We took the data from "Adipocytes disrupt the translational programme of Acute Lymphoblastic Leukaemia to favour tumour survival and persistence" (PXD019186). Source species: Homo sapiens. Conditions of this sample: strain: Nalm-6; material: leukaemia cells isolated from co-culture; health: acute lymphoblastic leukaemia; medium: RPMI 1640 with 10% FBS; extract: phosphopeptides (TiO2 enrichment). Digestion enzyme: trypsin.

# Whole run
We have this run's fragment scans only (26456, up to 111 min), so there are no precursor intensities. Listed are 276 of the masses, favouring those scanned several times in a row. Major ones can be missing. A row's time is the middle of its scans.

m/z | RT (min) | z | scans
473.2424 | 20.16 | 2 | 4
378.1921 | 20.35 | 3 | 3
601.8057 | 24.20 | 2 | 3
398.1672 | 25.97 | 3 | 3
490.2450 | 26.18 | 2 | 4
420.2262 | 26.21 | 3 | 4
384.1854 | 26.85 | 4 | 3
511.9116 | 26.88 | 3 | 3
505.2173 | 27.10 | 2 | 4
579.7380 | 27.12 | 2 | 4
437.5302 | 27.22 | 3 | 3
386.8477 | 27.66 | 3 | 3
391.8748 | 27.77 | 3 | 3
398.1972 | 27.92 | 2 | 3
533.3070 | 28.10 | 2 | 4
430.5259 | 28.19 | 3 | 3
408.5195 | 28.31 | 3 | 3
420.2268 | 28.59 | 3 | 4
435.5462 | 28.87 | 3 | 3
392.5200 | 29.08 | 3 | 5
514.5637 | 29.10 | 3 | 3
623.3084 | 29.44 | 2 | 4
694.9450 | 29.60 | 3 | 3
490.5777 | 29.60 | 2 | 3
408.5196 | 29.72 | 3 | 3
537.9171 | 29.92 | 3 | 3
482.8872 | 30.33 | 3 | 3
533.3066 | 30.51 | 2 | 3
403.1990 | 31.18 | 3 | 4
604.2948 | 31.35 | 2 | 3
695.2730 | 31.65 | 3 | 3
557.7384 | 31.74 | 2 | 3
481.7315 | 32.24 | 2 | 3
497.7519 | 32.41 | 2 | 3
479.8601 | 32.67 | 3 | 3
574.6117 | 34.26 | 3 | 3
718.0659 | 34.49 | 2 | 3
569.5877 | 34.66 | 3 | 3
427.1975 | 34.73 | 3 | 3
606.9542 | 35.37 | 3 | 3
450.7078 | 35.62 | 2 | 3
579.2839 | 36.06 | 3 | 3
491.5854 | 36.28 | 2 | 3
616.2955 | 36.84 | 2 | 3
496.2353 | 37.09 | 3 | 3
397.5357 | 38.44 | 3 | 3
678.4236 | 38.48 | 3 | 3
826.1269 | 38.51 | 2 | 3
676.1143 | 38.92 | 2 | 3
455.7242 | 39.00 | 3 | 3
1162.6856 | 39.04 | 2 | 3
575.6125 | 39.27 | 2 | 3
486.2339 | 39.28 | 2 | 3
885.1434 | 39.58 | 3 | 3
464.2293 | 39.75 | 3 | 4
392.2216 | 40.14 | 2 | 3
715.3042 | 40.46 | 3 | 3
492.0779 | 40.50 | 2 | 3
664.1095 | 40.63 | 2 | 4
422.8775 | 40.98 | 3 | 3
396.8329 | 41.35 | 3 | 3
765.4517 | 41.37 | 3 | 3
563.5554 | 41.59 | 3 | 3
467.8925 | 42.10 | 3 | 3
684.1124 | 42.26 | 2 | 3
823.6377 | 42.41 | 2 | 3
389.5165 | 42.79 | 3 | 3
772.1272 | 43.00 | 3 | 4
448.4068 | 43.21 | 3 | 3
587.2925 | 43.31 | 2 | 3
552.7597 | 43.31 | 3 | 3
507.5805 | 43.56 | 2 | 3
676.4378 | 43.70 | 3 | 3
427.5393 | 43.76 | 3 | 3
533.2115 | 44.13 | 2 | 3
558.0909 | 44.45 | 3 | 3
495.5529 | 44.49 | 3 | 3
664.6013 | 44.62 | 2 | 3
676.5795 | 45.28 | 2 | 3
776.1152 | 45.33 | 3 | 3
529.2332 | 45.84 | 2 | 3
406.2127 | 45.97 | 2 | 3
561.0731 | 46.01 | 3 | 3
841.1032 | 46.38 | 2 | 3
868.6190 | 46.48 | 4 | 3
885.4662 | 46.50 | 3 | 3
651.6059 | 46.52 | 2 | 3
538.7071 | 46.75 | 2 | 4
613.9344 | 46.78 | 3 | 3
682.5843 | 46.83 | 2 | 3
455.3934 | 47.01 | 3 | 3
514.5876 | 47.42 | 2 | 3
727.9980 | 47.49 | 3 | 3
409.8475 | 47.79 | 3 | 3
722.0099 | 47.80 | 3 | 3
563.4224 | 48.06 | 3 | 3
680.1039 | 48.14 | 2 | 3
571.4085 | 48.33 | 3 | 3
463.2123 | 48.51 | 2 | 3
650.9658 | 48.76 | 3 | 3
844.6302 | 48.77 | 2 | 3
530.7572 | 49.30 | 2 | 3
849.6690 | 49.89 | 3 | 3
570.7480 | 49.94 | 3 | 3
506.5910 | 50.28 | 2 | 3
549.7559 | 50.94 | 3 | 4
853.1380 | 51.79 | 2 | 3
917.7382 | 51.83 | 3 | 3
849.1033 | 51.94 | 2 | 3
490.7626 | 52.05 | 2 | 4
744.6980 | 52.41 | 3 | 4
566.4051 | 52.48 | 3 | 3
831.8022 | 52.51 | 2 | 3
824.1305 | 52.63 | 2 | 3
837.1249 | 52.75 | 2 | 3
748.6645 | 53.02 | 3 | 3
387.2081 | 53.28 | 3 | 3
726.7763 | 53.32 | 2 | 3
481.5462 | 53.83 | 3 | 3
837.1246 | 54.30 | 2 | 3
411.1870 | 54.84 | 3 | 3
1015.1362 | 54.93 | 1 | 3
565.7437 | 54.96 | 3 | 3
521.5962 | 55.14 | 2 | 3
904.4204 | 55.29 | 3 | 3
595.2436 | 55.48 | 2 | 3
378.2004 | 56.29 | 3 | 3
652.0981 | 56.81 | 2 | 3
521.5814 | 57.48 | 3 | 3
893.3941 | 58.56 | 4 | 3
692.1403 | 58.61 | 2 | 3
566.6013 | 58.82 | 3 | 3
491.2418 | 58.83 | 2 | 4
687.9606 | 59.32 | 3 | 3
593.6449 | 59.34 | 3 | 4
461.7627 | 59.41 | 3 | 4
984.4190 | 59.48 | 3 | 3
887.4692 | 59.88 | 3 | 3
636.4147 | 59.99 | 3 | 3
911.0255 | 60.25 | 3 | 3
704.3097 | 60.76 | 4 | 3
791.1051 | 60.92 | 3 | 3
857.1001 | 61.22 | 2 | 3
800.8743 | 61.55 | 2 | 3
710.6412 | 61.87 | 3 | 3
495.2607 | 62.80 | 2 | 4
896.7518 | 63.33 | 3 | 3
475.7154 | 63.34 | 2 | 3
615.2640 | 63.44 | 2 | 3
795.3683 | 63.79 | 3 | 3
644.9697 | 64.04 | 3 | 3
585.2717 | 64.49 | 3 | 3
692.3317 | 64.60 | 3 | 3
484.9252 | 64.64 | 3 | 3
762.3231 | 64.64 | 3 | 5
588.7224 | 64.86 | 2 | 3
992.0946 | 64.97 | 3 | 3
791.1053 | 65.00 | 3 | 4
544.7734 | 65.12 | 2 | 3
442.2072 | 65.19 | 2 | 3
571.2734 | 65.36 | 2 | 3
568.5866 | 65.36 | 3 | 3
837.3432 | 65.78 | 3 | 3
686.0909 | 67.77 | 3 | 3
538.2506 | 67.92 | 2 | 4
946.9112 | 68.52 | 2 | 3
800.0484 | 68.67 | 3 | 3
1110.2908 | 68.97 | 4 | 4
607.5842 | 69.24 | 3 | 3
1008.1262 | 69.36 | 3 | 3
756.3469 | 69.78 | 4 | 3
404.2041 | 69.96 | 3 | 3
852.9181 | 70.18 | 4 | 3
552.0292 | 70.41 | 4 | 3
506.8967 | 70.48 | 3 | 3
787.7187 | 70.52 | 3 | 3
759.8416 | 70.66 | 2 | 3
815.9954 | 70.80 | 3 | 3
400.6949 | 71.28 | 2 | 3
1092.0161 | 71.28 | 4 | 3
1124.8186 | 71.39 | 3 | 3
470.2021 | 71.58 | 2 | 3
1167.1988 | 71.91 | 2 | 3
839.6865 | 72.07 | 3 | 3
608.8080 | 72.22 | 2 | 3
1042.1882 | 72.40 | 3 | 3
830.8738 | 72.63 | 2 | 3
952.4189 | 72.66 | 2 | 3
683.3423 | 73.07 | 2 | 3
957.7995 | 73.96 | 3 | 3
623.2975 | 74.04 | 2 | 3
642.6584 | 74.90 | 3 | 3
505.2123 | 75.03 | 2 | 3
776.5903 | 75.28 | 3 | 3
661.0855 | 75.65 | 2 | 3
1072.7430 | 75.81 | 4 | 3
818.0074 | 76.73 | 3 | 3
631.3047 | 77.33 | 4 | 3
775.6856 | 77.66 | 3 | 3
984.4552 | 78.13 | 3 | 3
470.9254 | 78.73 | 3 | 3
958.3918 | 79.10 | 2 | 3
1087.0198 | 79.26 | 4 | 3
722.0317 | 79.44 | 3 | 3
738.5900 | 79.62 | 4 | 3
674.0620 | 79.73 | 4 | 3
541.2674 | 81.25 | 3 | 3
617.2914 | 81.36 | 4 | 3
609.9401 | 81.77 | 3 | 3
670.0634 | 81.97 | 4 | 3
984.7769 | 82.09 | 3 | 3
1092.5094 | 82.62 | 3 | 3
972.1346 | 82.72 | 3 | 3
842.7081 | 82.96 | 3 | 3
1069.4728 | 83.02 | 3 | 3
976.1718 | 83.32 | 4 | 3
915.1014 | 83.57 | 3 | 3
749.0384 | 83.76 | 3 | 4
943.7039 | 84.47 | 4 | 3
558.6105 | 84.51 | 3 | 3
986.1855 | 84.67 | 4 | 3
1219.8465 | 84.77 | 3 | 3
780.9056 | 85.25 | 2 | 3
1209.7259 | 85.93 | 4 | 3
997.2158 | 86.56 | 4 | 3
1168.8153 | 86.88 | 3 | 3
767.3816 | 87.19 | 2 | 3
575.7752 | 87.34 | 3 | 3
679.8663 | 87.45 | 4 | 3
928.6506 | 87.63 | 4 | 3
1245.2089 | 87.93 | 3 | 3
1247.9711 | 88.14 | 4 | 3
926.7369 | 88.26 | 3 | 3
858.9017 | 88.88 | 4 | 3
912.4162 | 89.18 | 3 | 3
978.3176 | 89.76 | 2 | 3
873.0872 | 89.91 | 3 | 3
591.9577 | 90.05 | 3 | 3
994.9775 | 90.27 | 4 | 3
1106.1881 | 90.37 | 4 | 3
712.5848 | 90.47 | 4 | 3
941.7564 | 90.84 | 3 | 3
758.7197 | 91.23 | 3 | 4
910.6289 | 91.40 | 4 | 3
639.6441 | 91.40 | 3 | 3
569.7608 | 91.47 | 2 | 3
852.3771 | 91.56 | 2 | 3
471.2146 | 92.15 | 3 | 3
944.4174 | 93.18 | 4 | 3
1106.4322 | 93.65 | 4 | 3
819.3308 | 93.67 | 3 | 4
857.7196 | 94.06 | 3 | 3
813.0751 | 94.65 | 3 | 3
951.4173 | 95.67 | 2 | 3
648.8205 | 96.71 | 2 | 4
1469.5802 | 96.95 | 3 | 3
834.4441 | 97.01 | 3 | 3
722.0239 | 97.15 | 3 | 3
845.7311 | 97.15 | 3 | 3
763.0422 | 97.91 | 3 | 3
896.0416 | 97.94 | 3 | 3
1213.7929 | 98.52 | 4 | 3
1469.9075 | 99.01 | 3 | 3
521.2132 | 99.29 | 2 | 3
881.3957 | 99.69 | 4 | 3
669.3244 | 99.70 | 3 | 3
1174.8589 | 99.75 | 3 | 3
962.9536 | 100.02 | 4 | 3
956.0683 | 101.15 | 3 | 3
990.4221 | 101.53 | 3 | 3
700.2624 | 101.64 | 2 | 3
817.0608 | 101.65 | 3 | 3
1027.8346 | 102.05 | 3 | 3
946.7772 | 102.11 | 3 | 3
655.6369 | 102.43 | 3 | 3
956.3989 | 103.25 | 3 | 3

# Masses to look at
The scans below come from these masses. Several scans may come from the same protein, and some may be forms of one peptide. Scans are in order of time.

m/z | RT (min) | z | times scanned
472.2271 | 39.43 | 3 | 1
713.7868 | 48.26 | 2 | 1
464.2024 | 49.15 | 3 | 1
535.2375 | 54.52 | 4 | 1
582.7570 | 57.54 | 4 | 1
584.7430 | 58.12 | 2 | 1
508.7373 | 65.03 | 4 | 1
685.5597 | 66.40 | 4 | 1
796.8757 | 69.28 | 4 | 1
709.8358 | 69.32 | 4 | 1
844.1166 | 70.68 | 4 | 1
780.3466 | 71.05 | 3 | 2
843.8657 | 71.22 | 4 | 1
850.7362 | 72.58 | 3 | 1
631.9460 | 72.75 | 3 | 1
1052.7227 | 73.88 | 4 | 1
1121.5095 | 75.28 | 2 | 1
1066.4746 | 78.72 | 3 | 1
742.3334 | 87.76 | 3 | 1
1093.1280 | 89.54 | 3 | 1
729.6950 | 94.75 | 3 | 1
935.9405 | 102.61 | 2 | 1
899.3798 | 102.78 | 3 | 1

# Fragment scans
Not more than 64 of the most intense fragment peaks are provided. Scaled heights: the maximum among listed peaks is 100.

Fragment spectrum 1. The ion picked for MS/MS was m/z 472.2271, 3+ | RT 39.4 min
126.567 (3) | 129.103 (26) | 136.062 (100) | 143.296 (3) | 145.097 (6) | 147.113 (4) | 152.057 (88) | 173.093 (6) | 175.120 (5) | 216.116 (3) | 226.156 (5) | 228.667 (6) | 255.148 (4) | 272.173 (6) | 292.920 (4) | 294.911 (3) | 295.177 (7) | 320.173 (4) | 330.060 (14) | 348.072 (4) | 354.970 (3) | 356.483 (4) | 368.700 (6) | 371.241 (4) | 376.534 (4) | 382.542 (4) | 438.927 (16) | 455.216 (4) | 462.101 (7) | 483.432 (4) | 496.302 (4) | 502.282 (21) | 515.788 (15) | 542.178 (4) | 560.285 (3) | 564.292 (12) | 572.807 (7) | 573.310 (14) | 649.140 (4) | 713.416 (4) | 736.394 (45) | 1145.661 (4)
Peptide: ATNS[Phospho]PKPHMVPR (99%)
Protein: Ankyrin repeat domain-containing protein 17 (ANKRD17, O75179)
What each peak is: {"a2": 145.097, "b2": 173.093, "y1": 175.120, "y2-NH3": 255.148, "y2": 272.173, "y5²⁺": 320.173, "y6²⁺": 368.700, "y3": 371.241, "y4": 502.282, "y9-H3PO4²⁺": 515.788, "y10-H3PO4²⁺": 572.807, "y6": 736.394}

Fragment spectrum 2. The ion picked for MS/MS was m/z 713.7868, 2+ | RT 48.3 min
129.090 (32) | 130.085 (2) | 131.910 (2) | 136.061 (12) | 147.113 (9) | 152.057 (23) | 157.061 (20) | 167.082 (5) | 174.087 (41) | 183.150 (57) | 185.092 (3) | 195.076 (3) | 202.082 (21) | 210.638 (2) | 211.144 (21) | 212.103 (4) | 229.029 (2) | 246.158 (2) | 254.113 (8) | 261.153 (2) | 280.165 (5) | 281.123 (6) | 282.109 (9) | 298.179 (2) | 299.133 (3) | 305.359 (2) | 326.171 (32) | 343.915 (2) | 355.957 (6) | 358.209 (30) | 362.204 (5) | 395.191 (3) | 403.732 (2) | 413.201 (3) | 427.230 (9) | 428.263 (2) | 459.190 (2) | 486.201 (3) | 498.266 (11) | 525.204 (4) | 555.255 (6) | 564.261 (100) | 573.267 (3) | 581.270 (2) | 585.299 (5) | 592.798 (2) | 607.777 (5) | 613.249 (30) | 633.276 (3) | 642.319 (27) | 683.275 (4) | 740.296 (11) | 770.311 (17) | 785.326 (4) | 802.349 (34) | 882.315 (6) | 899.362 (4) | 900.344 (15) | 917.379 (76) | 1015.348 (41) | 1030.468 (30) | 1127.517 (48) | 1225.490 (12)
Peptide: NSPLDC[Carbamidomethyl]GSAS[Phospho]PNK (99%)
Protein: Ankyrin repeat domain-containing protein 17 (ANKRD17, O75179)
What each peak is: {"y1-NH3": 130.085, "y1": 147.113, "internal SP-H2O": 167.082, "a2": 174.087, "internal PL-CO": 183.150, "internal SP": 185.092, "b2": 202.082, "internal PL": 211.144, "internal PN": 212.103, "y2": 261.153, "b3-H2O": 281.123, "b3-NH3": 282.109, "b3": 299.133, "internal PLD": 326.171, "y3": 358.209, "b4-NH3": 395.191, "internal SPLD": 413.201, "y4-H3PO4": 427.230, "y9-H3PO4²⁺": 459.190, "internal PLDC[Carbamidomethyl]": 486.201, "y5-H3PO4": 498.266, "y4": 525.204, "y11-H3PO4²⁺": 564.261, "y6-H3PO4": 585.299, "y12-H3PO4²⁺": 607.777, "y11²⁺": 613.249, "y7-H3PO4": 642.319, "y6": 683.275, "y7": 740.296, "y8-H3PO4": 802.349, "y8-H2O": 882.315, "y9-H3PO4": 917.379, "y9": 1015.348, "y10-H3PO4": 1030.468, "y11-H3PO4": 1127.517, "y11": 1225.490}

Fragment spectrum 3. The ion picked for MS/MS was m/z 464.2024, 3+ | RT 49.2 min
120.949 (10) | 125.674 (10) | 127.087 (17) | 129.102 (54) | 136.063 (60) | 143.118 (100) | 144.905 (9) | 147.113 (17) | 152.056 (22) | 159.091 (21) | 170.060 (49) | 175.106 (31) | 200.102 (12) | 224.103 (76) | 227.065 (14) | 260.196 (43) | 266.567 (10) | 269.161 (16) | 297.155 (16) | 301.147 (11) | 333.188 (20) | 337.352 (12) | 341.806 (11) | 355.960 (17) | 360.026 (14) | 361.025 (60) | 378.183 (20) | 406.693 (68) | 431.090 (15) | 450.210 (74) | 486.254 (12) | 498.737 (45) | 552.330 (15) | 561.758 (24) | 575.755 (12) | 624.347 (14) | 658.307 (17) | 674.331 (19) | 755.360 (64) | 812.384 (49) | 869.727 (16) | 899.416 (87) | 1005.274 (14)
Peptide: GLS[Phospho]GPSGPGHMASR (99%)
Protein: Scaffold attachment factor B2 (SAFB2, Q14151)
What each peak is: {"a2": 143.118, "y4-NH3²⁺": 224.103, "b4-H3PO4": 297.155, "y5²⁺": 301.147, "y3": 333.188, "y7²⁺": 378.183, "y8²⁺": 406.693, "y9²⁺": 450.210, "y10²⁺": 498.737, "y12-H3PO4²⁺": 561.758, "y6": 658.307, "y7": 755.360, "y8": 812.384, "y9": 899.416}

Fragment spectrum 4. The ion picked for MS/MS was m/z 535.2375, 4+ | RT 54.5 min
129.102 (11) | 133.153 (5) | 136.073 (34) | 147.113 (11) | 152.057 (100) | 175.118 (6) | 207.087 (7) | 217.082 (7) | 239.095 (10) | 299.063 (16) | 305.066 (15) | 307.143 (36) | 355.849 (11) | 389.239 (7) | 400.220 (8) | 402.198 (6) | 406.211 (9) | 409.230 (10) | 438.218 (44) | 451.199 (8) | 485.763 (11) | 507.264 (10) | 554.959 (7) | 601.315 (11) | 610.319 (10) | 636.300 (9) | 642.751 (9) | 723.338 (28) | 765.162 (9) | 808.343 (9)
Peptide: HS[Phospho]PIKEEPC[Carbamidomethyl]GSLSETVC[Carbamidomethyl]K (90%)
Protein: Male-specific lethal 1 homolog (MSL1, Q68DK7)
What each peak is: {"y1-H2O": 129.102, "y1": 147.113, "b2-H3PO4": 207.087, "b2": 305.066, "y2": 307.143, "b7-H3PO4²⁺": 402.198, "y3": 406.211, "b7²⁺": 451.199, "y4": 507.264, "y5": 636.300, "b11-H2O²⁺": 642.751, "y6": 723.338}

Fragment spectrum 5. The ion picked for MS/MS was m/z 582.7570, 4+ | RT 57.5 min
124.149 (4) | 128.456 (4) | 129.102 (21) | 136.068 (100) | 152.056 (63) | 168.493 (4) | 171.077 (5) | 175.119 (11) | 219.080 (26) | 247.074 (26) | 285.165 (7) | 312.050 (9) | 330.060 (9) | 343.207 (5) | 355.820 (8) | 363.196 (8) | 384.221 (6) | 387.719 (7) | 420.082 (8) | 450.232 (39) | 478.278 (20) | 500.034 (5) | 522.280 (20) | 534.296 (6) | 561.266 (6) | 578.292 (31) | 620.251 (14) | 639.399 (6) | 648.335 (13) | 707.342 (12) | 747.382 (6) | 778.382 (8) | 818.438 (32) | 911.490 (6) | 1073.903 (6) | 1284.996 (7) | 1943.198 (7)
Peptide: RQS[Phospho]VS[Phospho]PPYKEPSAYQSSTR (70%) / RQS[Phospho]VSPPYKEPS[Phospho]AYQSSTR (10%) / RQSVS[Phospho]PPYKEPS[Phospho]AYQSSTR (5%)
Protein: Cyclin-dependent kinase 12 (CDK12, Q9NYV4)
What each peak is, assuming the first: {"y1": 175.119, "b2": 285.165, "y3": 363.196, "y4": 450.232, "y5-NH3": 561.266, "y5": 578.292, "b5-H3PO4": 620.251}

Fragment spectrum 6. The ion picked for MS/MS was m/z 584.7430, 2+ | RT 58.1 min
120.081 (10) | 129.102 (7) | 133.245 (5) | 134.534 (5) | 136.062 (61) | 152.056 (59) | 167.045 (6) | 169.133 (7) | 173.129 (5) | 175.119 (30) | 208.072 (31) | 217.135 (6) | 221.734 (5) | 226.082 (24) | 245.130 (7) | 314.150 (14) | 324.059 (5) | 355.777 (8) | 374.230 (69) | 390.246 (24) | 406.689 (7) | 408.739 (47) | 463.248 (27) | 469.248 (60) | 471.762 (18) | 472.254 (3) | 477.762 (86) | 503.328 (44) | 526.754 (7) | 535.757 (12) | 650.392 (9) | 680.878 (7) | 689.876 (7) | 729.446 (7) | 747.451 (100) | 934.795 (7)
Peptide: S[Phospho]SS[Phospho]PFLSKR (60%) / SS[Phospho]S[Phospho]PFLSKR (40%)
Protein: Cyclin-dependent kinase 12 (CDK12, Q9NYV4)
What each peak is, assuming the first: {"imm. F": 120.081, "y1": 175.119, "internal PF-CO": 217.135, "internal PF": 245.130, "b3-H3PO4": 324.059, "y6²⁺": 374.230, "y3": 390.246, "y7-H3PO4²⁺": 408.739, "y4": 503.328, "precursor-H3PO4²⁺": 535.757, "y5": 650.392, "y6-H2O": 729.446, "y6": 747.451}

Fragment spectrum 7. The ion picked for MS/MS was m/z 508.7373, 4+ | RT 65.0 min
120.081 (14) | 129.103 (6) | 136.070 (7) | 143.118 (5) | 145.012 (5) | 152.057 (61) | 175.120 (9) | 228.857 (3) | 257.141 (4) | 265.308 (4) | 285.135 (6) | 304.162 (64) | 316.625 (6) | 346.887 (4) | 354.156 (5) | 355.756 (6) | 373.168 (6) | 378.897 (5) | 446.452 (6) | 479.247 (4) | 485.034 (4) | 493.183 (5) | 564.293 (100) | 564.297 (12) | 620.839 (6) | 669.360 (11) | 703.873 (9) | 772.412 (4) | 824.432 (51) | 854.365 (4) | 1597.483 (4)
Peptide: NEFHS[Phospho]PIGLTRPSPDER (99%)
Protein: Myocyte-specific enhancer factor 2C (MEF2C, Q06413)
What each peak is: {"imm. F": 120.081, "y1": 175.120, "internal FH-CO": 257.141, "internal FH": 285.135, "y2": 304.162, "y8²⁺": 479.247, "y10²⁺": 564.293, "y11²⁺": 620.839, "y12²⁺": 669.360, "y13-H3PO4²⁺": 703.873, "y14-H3PO4²⁺": 772.412}

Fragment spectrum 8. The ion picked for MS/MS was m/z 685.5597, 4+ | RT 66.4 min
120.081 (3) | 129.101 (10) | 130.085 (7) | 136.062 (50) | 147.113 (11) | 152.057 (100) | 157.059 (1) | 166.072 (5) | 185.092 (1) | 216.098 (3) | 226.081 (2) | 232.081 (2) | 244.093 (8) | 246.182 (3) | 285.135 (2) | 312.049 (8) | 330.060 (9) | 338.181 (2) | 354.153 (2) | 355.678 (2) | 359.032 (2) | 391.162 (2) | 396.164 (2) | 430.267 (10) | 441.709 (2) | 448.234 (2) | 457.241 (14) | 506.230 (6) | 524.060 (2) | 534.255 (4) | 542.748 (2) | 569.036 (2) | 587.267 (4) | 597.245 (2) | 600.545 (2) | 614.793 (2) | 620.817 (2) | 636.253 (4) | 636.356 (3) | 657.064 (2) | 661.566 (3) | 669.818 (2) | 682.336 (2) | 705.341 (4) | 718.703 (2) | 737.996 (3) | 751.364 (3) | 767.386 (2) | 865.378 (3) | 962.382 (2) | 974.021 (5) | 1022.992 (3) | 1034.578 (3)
Peptide: NEFHS[Phospho]PIGLTRPSPDERES[Phospho]PSVK (85%)
Protein: Myocyte-specific enhancer factor 2C (MEF2C, Q06413)
What each peak is: {"imm. F": 120.081, "y1-H2O": 129.101, "y1-NH3": 130.085, "y1": 147.113, "a2": 216.098, "b2-H2O": 226.081, "b2": 244.093, "y2": 246.182, "b3": 391.162, "y4": 430.267, "y7²⁺": 441.709, "y8-H3PO4²⁺": 457.241, "y8²⁺": 506.230, "b5-H3PO4": 597.245, "y18³⁺": 682.336, "y7-NH3": 865.378, "b8": 962.382, "y18-H3PO4²⁺": 974.021}

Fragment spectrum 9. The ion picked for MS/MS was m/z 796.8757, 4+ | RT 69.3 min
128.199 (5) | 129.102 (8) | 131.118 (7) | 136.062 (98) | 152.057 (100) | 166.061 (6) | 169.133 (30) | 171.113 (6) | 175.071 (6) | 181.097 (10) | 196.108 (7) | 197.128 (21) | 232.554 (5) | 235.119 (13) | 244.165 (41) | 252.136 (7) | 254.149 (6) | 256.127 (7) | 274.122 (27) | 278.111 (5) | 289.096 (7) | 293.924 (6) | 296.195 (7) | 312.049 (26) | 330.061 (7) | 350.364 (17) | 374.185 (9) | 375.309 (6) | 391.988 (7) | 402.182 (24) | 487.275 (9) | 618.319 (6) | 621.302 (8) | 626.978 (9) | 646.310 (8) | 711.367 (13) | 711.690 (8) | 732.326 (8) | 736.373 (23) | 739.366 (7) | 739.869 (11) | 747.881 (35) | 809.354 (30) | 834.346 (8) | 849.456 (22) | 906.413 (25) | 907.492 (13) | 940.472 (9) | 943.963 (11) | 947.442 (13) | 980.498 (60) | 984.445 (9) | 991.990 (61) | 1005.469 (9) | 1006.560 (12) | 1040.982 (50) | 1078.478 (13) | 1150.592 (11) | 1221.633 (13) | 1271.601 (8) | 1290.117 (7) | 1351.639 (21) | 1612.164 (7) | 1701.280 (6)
Peptide: SSVKT[Phospho]PEPVVPTAPEPHPTTSTDQPVT[Phospho]PK (75%) / S[Phospho]SVKTPEPVVPTAPEPHPTTSTDQPVT[Phospho]PK (5%)
Protein: Mediator of DNA damage checkpoint protein 1 (MDC1, Q14676), if the peptide is right
What each peak is, assuming the first: {"y1-H2O": 129.102, "b2": 175.071, "y2": 244.165, "b3-H2O": 256.127, "internal PVV": 296.195, "y5": 621.302, "b7-H3PO4": 711.367, "b20³⁺": 711.690, "y6-NH3": 732.326, "b7": 809.354, "b8": 906.413, "b9-H3PO4": 907.492, "y8-H2O": 947.442, "y19-H3PO4²⁺": 991.990, "b9": 1005.469, "b10-H3PO4": 1006.560, "y19²⁺": 1040.982, "y12": 1351.639}

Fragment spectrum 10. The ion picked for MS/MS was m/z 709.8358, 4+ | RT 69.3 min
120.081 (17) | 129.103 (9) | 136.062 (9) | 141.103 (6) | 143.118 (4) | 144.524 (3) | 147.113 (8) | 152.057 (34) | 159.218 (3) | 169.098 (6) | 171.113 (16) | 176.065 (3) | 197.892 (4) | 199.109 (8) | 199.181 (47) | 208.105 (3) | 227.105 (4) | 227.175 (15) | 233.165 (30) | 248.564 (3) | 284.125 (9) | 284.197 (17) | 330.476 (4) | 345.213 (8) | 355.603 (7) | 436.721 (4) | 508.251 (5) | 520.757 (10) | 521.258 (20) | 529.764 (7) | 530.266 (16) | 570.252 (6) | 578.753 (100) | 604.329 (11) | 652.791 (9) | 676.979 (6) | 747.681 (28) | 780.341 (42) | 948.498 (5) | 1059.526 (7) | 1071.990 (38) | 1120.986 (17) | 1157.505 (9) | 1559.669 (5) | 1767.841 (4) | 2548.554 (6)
Peptide: LLGLT[Phospho]PPEGGAGDRSEEEASSTEKPTK (30%) / LLGLTPPEGGAGDRSEEEAS[Phospho]STEKPTK (10%) / LLGLTPPEGGAGDRSEEEASS[Phospho]TEKPTK (10%) / LLGLTPPEGGAGDRSEEEASST[Phospho]EKPTK (5%)
Protein: Nucleolar protein 12 (NOL12, Q9UGY1), if the peptide is right
What each peak is, assuming the first: {"y1-H2O": 129.103, "y1": 147.113, "a2": 199.181, "b2": 227.175, "b3": 284.197, "y3": 345.213, "y10-H2O²⁺": 530.266, "y9": 948.498, "y10-H2O": 1059.526}

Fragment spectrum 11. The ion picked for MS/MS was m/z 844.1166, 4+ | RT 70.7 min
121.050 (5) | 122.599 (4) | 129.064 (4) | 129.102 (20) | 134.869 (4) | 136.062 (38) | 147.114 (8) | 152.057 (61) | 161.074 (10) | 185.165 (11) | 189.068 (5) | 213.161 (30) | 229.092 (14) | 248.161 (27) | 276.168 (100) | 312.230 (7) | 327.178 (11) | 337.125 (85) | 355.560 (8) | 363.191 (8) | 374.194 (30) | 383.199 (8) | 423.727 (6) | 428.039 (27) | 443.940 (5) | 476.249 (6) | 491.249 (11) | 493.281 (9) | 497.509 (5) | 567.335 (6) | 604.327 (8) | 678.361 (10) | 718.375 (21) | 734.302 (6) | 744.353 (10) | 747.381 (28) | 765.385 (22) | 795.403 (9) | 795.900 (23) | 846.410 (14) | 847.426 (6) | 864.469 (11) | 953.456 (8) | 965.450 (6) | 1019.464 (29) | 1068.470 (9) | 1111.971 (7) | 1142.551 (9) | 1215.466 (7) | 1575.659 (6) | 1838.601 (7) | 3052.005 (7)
Peptide: GMPPGLQGQSVSSGSSEIKS[Phospho]DDEGDENLQDTK as its M+1 isotope (25%) / GMPPGLQGQSVSS[Phospho]GSSEIKSDDEGDENLQDTK as its M+1 isotope (20%) / GMPPGLQGQSVSSGS[Phospho]SEIKSDDEGDENLQDTK as its M+1 isotope (20%) / GMPPGLQGQSVSSGSS[Phospho]EIKSDDEGDENLQDTK as its M+1 isotope (20%)
Protein: Transcription factor 4 (TCF4, P15884)
What each peak is, assuming the first: {"y1-H2O": 129.102, "y1": 147.114, "a2": 161.074, "b2": 189.068, "y2": 248.161, "y3": 363.191, "y4": 491.249, "y5": 604.327, "y6": 718.375, "y7": 847.426, "b10": 953.456, "y9": 1019.464, "y20-H3PO4²⁺": 1068.470, "y21-H3PO4²⁺": 1111.971, "y14-H3PO4": 1575.659}

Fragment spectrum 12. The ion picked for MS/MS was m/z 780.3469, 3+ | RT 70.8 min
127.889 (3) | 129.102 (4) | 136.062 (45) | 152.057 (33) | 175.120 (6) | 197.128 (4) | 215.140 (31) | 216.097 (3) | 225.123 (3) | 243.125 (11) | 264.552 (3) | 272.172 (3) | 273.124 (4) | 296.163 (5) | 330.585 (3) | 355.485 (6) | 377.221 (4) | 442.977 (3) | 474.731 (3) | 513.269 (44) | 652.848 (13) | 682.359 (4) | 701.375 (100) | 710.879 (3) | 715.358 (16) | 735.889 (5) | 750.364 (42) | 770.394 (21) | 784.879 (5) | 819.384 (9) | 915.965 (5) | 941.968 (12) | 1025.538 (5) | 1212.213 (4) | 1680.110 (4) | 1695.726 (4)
Peptide: ELAGNTSS[Phospho]PPLS[Phospho]PGRPSPMQR (90%)
Protein: BCL11 transcription factor A (BCL11A, Q9H165)
What each peak is: {"y1": 175.120, "a2": 215.140, "internal NT": 216.097, "b2-H2O": 225.123, "b3-H2O": 296.163, "y9²⁺": 513.269, "y12-H3PO4²⁺": 652.848, "y13-H3PO4²⁺": 701.375, "y6": 715.358, "y13²⁺": 750.364, "y14-H3PO4²⁺": 784.879, "y9": 1025.538}

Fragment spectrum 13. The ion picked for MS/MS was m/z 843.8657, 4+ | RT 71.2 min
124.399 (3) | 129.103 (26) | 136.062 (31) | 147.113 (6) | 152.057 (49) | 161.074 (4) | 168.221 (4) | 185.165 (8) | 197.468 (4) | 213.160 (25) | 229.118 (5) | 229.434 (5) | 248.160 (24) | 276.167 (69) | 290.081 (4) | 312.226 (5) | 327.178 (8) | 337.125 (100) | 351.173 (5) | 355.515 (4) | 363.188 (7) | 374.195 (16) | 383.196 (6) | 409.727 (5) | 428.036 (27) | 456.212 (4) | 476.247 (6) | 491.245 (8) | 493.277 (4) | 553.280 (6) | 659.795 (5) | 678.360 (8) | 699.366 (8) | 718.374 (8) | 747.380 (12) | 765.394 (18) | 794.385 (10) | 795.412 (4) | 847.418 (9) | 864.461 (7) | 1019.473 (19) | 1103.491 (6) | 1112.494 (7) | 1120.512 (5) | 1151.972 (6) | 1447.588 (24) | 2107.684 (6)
Peptide: GMPPGLQGQSVSSGSSEIKS[Phospho]DDEGDENLQDTK (40%) / GMPPGLQGQSVS[Phospho]SGSSEIKSDDEGDENLQDTK (10%) / GMPPGLQGQS[Phospho]VSSGSSEIKSDDEGDENLQDTK (10%) / GMPPGLQGQSVSS[Phospho]GSSEIKSDDEGDENLQDTK (10%)
Protein: Transcription factor 4 (TCF4, P15884), if the peptide is right
What each peak is, assuming the first: {"y1-H2O": 129.103, "y1": 147.113, "a2": 161.074, "y2": 248.160, "y6-NH3²⁺": 351.173, "y3": 363.188, "y4": 491.245, "b6": 553.280, "y6": 718.374, "y7": 847.418, "y9": 1019.473, "y21-H2O²⁺": 1151.972, "y13-H3PO4": 1447.588}

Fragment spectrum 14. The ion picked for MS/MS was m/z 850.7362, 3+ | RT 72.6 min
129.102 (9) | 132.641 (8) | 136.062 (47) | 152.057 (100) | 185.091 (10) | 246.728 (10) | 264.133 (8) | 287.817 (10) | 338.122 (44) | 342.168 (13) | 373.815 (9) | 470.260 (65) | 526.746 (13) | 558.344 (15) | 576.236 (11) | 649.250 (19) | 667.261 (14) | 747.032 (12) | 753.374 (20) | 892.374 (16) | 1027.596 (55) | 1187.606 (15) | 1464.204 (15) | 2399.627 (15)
Peptide: RT[Phospho]PTMPQEEAAAC[Carbamidomethyl]PPHILPPEK (85%)
Protein: Cyclin-dependent kinase 12 (CDK12, Q9NYV4)
What each peak is: {"y1-H2O": 129.102, "b2": 338.122, "y4": 470.260, "b9-H3PO4²⁺": 526.746, "b5-H2O": 649.250, "b5": 667.261, "b7": 892.374, "y9": 1027.596}

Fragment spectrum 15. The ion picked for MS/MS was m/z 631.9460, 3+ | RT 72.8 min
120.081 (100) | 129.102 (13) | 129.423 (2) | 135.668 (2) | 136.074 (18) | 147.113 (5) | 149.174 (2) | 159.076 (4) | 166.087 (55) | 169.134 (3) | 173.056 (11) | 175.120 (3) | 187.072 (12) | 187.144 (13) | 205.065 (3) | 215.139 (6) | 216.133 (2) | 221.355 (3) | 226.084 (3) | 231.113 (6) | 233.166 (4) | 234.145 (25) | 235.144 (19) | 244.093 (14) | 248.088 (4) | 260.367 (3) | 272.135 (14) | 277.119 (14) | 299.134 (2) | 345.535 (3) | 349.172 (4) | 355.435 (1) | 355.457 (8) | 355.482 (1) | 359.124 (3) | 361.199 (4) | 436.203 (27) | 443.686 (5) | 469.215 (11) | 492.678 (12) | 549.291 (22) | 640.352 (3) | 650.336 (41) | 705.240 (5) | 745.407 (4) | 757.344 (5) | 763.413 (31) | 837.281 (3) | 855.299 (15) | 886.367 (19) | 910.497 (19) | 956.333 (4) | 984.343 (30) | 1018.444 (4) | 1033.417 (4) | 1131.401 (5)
Peptide: RDS[Phospho]QSSNEFLTISDSK (65%) / RDSQS[Phospho]SNEFLTISDSK (20%) / RDSQSS[Phospho]NEFLTISDSK (10%)
Protein: BMP-2-inducible protein kinase (BMP2K, Q9NSY1)
What each peak is, assuming the first: {"imm. F": 120.081, "y1-H2O": 129.102, "y1": 147.113, "y3-H2O²⁺": 166.087, "internal LT-CO": 187.144, "internal LT": 215.139, "y2-H2O": 216.133, "internal NE-H2O": 226.084, "y2": 234.145, "internal NE": 244.093, "b2": 272.135, "internal EF": 277.119, "y3": 349.172, "y4": 436.203, "b8-H3PO4²⁺": 443.686, "b4-H3PO4": 469.215, "b8²⁺": 492.678, "y5": 549.291, "y6": 650.336, "y7-H2O": 745.407, "y7": 763.413, "b7-H2O": 837.281, "b7": 855.299, "b8-H3PO4": 886.367, "y8": 910.497, "b8": 984.343, "b9": 1131.401}

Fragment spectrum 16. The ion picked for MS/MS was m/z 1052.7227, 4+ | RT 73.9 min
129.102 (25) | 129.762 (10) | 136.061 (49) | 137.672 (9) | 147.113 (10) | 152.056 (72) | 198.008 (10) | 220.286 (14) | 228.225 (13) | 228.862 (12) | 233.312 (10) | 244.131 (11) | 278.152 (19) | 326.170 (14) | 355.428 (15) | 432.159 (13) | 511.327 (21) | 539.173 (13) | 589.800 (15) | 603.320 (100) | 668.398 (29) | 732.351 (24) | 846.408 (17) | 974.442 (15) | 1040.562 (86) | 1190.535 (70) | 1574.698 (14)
Peptide: DEKPIKTEVPGS[Phospho]PAGTEGNC[Carbamidomethyl]QEATGPSTVDTQNEPLDMK (40%) / DEKPIKTEVPGSPAGTEGNC[Carbamidomethyl]QEATGPS[Phospho]TVDTQNEPLDMK (5%) / DEKPIKTEVPGSPAGTEGNC[Carbamidomethyl]QEAT[Phospho]GPSTVDTQNEPLDMK (5%)
Protein: Leucine-rich repeat flightless-interacting protein 1 (LRRFIP1, Q32MZ4), if the peptide is right
What each peak is, assuming the first: {"y1-H2O": 129.102, "y1": 147.113, "y2": 278.152, "internal EVP": 326.170, "y5": 603.320, "internal PIKTEV": 668.398, "y6": 732.351, "y7": 846.408, "b9": 1040.562, "y10": 1190.535}

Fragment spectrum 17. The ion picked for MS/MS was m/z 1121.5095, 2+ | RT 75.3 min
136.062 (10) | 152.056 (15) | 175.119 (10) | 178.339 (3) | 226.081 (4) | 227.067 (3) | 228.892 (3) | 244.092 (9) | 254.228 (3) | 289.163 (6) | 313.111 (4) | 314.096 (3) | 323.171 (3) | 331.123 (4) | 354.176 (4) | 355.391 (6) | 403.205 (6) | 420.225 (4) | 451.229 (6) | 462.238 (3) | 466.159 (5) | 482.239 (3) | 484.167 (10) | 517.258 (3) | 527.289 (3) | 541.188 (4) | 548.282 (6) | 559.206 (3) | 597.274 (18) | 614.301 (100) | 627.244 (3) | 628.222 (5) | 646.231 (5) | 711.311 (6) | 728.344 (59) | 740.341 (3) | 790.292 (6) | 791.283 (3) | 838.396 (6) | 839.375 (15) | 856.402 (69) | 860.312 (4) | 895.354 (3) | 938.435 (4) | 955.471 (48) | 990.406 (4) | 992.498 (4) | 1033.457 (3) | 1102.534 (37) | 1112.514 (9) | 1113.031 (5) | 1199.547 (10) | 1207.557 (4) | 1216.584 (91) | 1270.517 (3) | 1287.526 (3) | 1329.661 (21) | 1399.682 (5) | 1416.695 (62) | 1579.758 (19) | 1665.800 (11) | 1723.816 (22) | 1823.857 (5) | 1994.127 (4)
Peptide: QDSSTGSYSINFVQNPNNNR (99%)
Protein: Tetratricopeptide repeat protein 1 (TTC1, Q99614)
What each peak is: {"y1": 175.119, "b2-H2O": 226.081, "b2-NH3": 227.067, "b2": 244.092, "y2": 289.163, "b3-H2O": 313.111, "b3-NH3": 314.096, "b3": 331.123, "y3": 403.205, "internal SINF": 462.238, "b6-NH3": 559.206, "y5-NH3": 597.274, "y5": 614.301, "b7-NH3": 646.231, "y6-NH3": 711.311, "y6": 728.344, "y7-NH3": 839.375, "y7": 856.402, "b9-H2O": 895.354, "y8-NH3": 938.435, "y8": 955.471, "y9": 1102.534, "precursor-H2O²⁺": 1112.514, "y10-NH3": 1199.547, "y10": 1216.584, "b12-NH3": 1270.517, "y11": 1329.661, "y12-NH3": 1399.682, "y12": 1416.695, "y13": 1579.758, "y15": 1723.816}

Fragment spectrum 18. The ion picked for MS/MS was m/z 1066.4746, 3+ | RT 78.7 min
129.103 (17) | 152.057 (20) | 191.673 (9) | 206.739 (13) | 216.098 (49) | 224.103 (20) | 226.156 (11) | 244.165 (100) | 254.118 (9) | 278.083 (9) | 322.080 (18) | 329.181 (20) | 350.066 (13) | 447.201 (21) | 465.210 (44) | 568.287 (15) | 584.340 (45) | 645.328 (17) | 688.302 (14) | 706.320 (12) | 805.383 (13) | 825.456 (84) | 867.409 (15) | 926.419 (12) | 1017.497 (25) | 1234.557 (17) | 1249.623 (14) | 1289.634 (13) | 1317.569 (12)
Peptide: TNLTSQSSTTNLPGS[Phospho]PGSPGSPGS[Phospho]PGSPGSVPK (15%) / TNLTSQSSTTNLPGSPGS[Phospho]PGSPGS[Phospho]PGSPGSVPK (15%) / TNLTSQSSTTNLPGS[Phospho]PGSPGS[Phospho]PGSPGSPGSVPK (15%) / TNLTSQSSTTNLPGSPGS[Phospho]PGS[Phospho]PGSPGSPGSVPK (15%)
Protein: Serine/threonine-protein phosphatase 4 regulatory subunit 3A (PPP4R3A, Q6IN85), if the peptide is right
What each peak is, assuming the first: {"y1-H2O": 129.103, "b2": 216.098, "y2-H2O": 226.156, "y2": 244.165, "internal PGS[Phospho]": 322.080, "b3": 329.181, "y13-H3PO4²⁺": 568.287, "y6": 584.340, "b6": 645.328, "y9": 825.456, "y21-H3PO4²⁺": 926.419, "y15-H3PO4": 1289.634}

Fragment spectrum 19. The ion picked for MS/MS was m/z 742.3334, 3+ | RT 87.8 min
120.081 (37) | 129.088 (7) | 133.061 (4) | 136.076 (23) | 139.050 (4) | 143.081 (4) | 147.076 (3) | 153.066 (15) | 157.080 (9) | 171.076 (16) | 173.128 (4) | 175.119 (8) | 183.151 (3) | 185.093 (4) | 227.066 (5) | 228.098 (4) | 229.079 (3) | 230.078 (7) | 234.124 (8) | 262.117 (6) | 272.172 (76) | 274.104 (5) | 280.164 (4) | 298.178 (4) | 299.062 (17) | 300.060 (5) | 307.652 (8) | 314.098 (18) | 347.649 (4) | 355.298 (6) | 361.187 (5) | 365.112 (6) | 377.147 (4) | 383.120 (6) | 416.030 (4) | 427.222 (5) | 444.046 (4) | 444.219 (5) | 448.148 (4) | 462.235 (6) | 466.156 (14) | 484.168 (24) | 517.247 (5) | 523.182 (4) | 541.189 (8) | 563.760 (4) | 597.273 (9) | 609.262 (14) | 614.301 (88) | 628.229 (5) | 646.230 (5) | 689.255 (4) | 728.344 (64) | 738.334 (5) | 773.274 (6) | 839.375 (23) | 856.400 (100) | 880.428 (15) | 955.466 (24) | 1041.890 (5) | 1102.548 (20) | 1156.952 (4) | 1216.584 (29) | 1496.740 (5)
Compared with scan 17, the neutral mass is about 17.03 Da lighter. The peaks in common include that scan's y1, y5, y6, y7, y8, y9 and y10. Moved by the same mass: that scan's b2 to 227.066, b3 to 314.098.
Peptide: [Gln->pyro-Glu]-QDSSTGSYSINFVQNPNNNR (99%)
Protein: Tetratricopeptide repeat protein 1 (TTC1, Q99614)
What each peak is: {"imm. F": 120.081, "imm. Y": 136.076, "y1": 175.119, "b2": 227.066, "internal NF-CO": 234.124, "internal NF": 262.117, "y5²⁺": 307.652, "b3": 314.098, "internal NFV": 361.187, "b4-H2O": 383.120, "internal SINF": 462.235, "b5-H2O": 484.168, "y4": 517.247, "b6-H2O": 541.189, "y5-NH3": 597.273, "y5": 614.301, "b7-H2O": 628.229, "b7": 646.230, "y6": 728.344, "y7-NH3": 839.375, "y7": 856.400, "y8": 955.466, "y9": 1102.548, "y10": 1216.584}

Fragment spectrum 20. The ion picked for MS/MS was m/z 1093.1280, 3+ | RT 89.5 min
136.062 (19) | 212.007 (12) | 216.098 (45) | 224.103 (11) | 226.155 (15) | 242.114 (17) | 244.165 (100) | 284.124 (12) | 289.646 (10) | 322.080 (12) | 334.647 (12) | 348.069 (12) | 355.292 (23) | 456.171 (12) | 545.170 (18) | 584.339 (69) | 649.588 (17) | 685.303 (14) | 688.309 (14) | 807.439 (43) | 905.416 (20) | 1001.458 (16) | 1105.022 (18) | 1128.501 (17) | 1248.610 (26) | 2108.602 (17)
Peptide: TNLTSQSSTTNLPGS[Phospho]PGSPGSPGS[Phospho]PGS[Phospho]PGSVPK (25%) / TNLTSQSSTTNLPGSPGS[Phospho]PGSPGS[Phospho]PGS[Phospho]PGSVPK (20%) / TNLTSQSSTTNLPGS[Phospho]PGSPGS[Phospho]PGSPGS[Phospho]PGSVPK (5%) / TNLTSQSSTTNLPGSPGS[Phospho]PGS[Phospho]PGSPGS[Phospho]PGSVPK (5%)
Protein: Serine/threonine-protein phosphatase 4 regulatory subunit 3A (PPP4R3A, Q6IN85), if the peptide is right
What each peak is, assuming the first: {"b2": 216.098, "internal PGS-H2O": 224.103, "y2-H2O": 226.155, "internal PGS": 242.114, "y2": 244.165, "internal PGS[Phospho]": 322.080, "y6": 584.339, "y9-H3PO4": 807.439, "y9": 905.416, "y12-H3PO4": 1128.501, "b12": 1248.610}

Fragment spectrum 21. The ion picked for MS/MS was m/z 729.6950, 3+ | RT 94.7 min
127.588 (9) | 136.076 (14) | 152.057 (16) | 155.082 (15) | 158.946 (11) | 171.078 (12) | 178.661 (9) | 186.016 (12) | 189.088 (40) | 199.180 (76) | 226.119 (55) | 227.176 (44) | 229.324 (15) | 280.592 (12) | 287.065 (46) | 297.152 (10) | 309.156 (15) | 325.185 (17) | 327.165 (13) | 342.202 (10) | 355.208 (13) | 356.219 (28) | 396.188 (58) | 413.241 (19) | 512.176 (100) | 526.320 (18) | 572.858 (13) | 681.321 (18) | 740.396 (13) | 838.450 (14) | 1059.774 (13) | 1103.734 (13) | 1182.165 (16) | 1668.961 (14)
Peptide: IIEVAPQVATQNVNPTPGATS[Phospho] (70%) / IIEVAPQVATQNVNPTPGAT[Phospho]S (20%)
Protein: Selenide, water dikinase 1 (SEPHS1, P49903)
What each peak is, assuming the first: {"internal PG": 155.082, "y1": 186.016, "y2-H3PO4": 189.088, "a2": 199.180, "internal PQ": 226.119, "b2": 227.176, "y2": 287.065, "internal PQV": 325.185, "internal TPGA": 327.165, "internal IEV": 342.202, "b3": 356.219, "internal IEVA": 413.241, "y5": 512.176, "b5": 526.320}

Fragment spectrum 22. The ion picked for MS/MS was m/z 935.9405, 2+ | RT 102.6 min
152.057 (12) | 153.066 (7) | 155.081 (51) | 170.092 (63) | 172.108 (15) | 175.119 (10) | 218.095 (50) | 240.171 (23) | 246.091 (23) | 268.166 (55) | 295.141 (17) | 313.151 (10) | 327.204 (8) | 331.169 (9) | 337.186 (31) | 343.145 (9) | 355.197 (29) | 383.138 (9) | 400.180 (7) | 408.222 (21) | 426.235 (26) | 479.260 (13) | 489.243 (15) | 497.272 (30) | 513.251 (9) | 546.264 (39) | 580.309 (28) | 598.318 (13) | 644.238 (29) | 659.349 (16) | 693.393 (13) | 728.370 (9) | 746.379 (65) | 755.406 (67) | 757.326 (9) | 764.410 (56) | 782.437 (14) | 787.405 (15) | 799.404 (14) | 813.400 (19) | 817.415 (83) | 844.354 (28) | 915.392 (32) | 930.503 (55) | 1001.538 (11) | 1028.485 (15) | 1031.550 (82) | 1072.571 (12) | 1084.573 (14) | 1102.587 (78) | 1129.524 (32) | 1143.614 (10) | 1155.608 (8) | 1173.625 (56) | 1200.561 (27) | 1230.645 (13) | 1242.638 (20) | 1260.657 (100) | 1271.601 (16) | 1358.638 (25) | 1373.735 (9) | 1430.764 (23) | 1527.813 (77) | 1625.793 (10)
Peptide: NMPGLSAATLASLGGTSS[Phospho]R (45%) / NMPGLSAATLASLGGTS[Phospho]SR (40%) / NMPGLSAATLASLGGT[Phospho]SSR (10%)
Protein: Leucine-rich repeat flightless-interacting protein 1 (LRRFIP1, Q32MZ4)
What each peak is, assuming the first: {"internal PG": 155.081, "y1": 175.119, "a2": 218.095, "b2": 246.091, "internal PGL": 268.166, "y3-H3PO4": 331.169, "b3": 343.145, "internal PGLS": 355.197, "b4-NH3": 383.138, "internal PGLSA": 426.235, "y5-H3PO4": 489.243, "internal PGLSAA": 497.272, "b5": 513.251, "y6-H3PO4": 546.264, "y6": 644.238, "y7-H3PO4": 659.349, "y8-H3PO4": 746.379, "y7": 757.326, "y17-H3PO4²⁺": 764.410, "y17²⁺": 813.400, "y9-H3PO4": 817.415, "y8": 844.354, "y9": 915.392, "y10-H3PO4": 930.503, "y10": 1028.485, "y11-H3PO4": 1031.550, "y12-H3PO4": 1102.587, "y11": 1129.524, "y13-H3PO4": 1173.625, "y12": 1200.561, "y14-H3PO4": 1260.657, "y13": 1271.601, "y14": 1358.638, "y15-H3PO4": 1373.735, "y16-H3PO4": 1430.764, "y17-H3PO4": 1527.813, "y17": 1625.793}

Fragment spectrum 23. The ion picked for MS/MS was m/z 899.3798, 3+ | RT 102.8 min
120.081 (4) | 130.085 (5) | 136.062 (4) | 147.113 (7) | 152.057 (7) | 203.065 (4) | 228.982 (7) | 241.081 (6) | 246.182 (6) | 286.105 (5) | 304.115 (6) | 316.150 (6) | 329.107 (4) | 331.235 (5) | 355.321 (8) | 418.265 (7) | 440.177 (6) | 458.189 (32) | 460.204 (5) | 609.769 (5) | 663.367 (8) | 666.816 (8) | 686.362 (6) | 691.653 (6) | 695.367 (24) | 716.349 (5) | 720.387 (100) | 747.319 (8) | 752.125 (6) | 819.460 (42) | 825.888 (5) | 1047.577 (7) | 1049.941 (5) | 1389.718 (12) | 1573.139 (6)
Peptide: SDDGLSTAS[Phospho]S[Phospho]PEPGTSDLVGSASSALK (45%) / SDDGLS[Phospho]TASS[Phospho]PEPGTSDLVGSASSALK (15%) / SDDGLST[Phospho]ASS[Phospho]PEPGTSDLVGSASSALK (10%) / S[Phospho]DDGLSTASS[Phospho]PEPGTSDLVGSASSALK (5%)
Protein: BCL11 transcription factor A (BCL11A, Q9H165), if the peptide is right
What each peak is, assuming the first: {"y1-NH3": 130.085, "y1": 147.113, "b2": 203.065, "internal TSD-H2O": 286.105, "internal TSD": 304.115, "internal SDL": 316.150, "y3": 331.235, "y4": 418.265, "internal PGTSD": 458.189, "y7": 663.367, "y15-H2O²⁺": 686.362, "y15²⁺": 695.367, "y8": 720.387, "b8": 747.319, "y9": 819.460, "y11": 1047.577, "y15": 1389.718}

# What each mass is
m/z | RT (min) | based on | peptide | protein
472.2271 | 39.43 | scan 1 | ATNS[Phospho]PKPHMVPR | ANKRD17
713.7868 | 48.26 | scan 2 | NSPLDC[Carbamidomethyl]GSAS[Phospho]PNK | ANKRD17
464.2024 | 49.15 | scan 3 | GLS[Phospho]GPSGPGHMASR | SAFB2
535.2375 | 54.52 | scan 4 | HS[Phospho]PIKEEPC[Carbamidomethyl]GSLSETVC[Carbamidomethyl]K | MSL1
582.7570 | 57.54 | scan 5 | RQS[Phospho]VS[Phospho]PPYKEPSAYQSSTR (site uncertain) | CDK12
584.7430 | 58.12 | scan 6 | S[Phospho]SS[Phospho]PFLSKR (site uncertain) | CDK12
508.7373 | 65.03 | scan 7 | NEFHS[Phospho]PIGLTRPSPDER | MEF2C
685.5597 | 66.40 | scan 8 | NEFHS[Phospho]PIGLTRPSPDERES[Phospho]PSVK | MEF2C
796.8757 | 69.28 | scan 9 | SSVKT[Phospho]PEPVVPTAPEPHPTTSTDQPVT[Phospho]PK (uncertain) | MDC1, if the peptide is right
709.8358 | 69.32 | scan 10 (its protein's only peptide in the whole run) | LLGLT[Phospho]PPEGGAGDRSEEEASSTEKPTK (only a guess) | NOL12, if the peptide is right (rests on one peptide)
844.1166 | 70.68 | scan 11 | GMPPGLQGQSVSSGSSEIKS[Phospho]DDEGDENLQDTK as its M+1 isotope (site uncertain) | TCF4
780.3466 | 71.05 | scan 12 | ELAGNTSS[Phospho]PPLS[Phospho]PGRPSPMQR | BCL11A
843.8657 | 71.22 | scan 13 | GMPPGLQGQSVSSGSSEIKS[Phospho]DDEGDENLQDTK (only a guess) | TCF4, if the peptide is right
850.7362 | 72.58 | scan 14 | RT[Phospho]PTMPQEEAAAC[Carbamidomethyl]PPHILPPEK | CDK12
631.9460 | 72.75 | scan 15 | RDS[Phospho]QSSNEFLTISDSK (site uncertain) | BMP2K
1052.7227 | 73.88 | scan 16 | DEKPIKTEVPGS[Phospho]PAGTEGNC[Carbamidomethyl]QEATGPSTVDTQNEPLDMK (only a guess) | LRRFIP1, if the peptide is right
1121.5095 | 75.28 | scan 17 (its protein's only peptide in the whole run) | QDSSTGSYSINFVQNPNNNR | TTC1 (rests on one peptide)
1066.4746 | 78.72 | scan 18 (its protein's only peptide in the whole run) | TNLTSQSSTTNLPGS[Phospho]PGSPGSPGS[Phospho]PGSPGSVPK (only a guess) | PPP4R3A, if the peptide is right (rests on one peptide)
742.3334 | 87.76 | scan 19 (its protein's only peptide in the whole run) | [Gln->pyro-Glu]-QDSSTGSYSINFVQNPNNNR | TTC1 (rests on one peptide)
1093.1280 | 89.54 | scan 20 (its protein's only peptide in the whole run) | TNLTSQSSTTNLPGS[Phospho]PGSPGSPGS[Phospho]PGS[Phospho]PGSVPK (only a guess) | PPP4R3A, if the peptide is right (rests on one peptide)
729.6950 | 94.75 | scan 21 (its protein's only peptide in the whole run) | IIEVAPQVATQNVNPTPGATS[Phospho] (site uncertain) | SEPHS1 (rests on one peptide)
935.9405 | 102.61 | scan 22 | NMPGLSAATLASLGGTSS[Phospho]R (site uncertain) | LRRFIP1
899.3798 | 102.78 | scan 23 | SDDGLSTAS[Phospho]S[Phospho]PEPGTSDLVGSASSALK (only a guess) | BCL11A, if the peptide is right

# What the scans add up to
- Scans 1 and 2: 2 peptides of Ankyrin repeat domain-containing protein 17 (ANKRD17, O75179). These scans cover residues 1937-1948 and 2058-2070 of its 2603 residues.
- Scans 5, 6 and 14: 3 peptides of Cyclin-dependent kinase 12 (CDK12, Q9NYV4). These scans cover residues 272-290, 332-340 and 1243-1264 of its 1490 residues.
- Scans 7 and 8: 2 peptides of Myocyte-specific enhancer factor 2C (MEF2C, Q06413). These scans cover residues 441-463 of its 473 residues.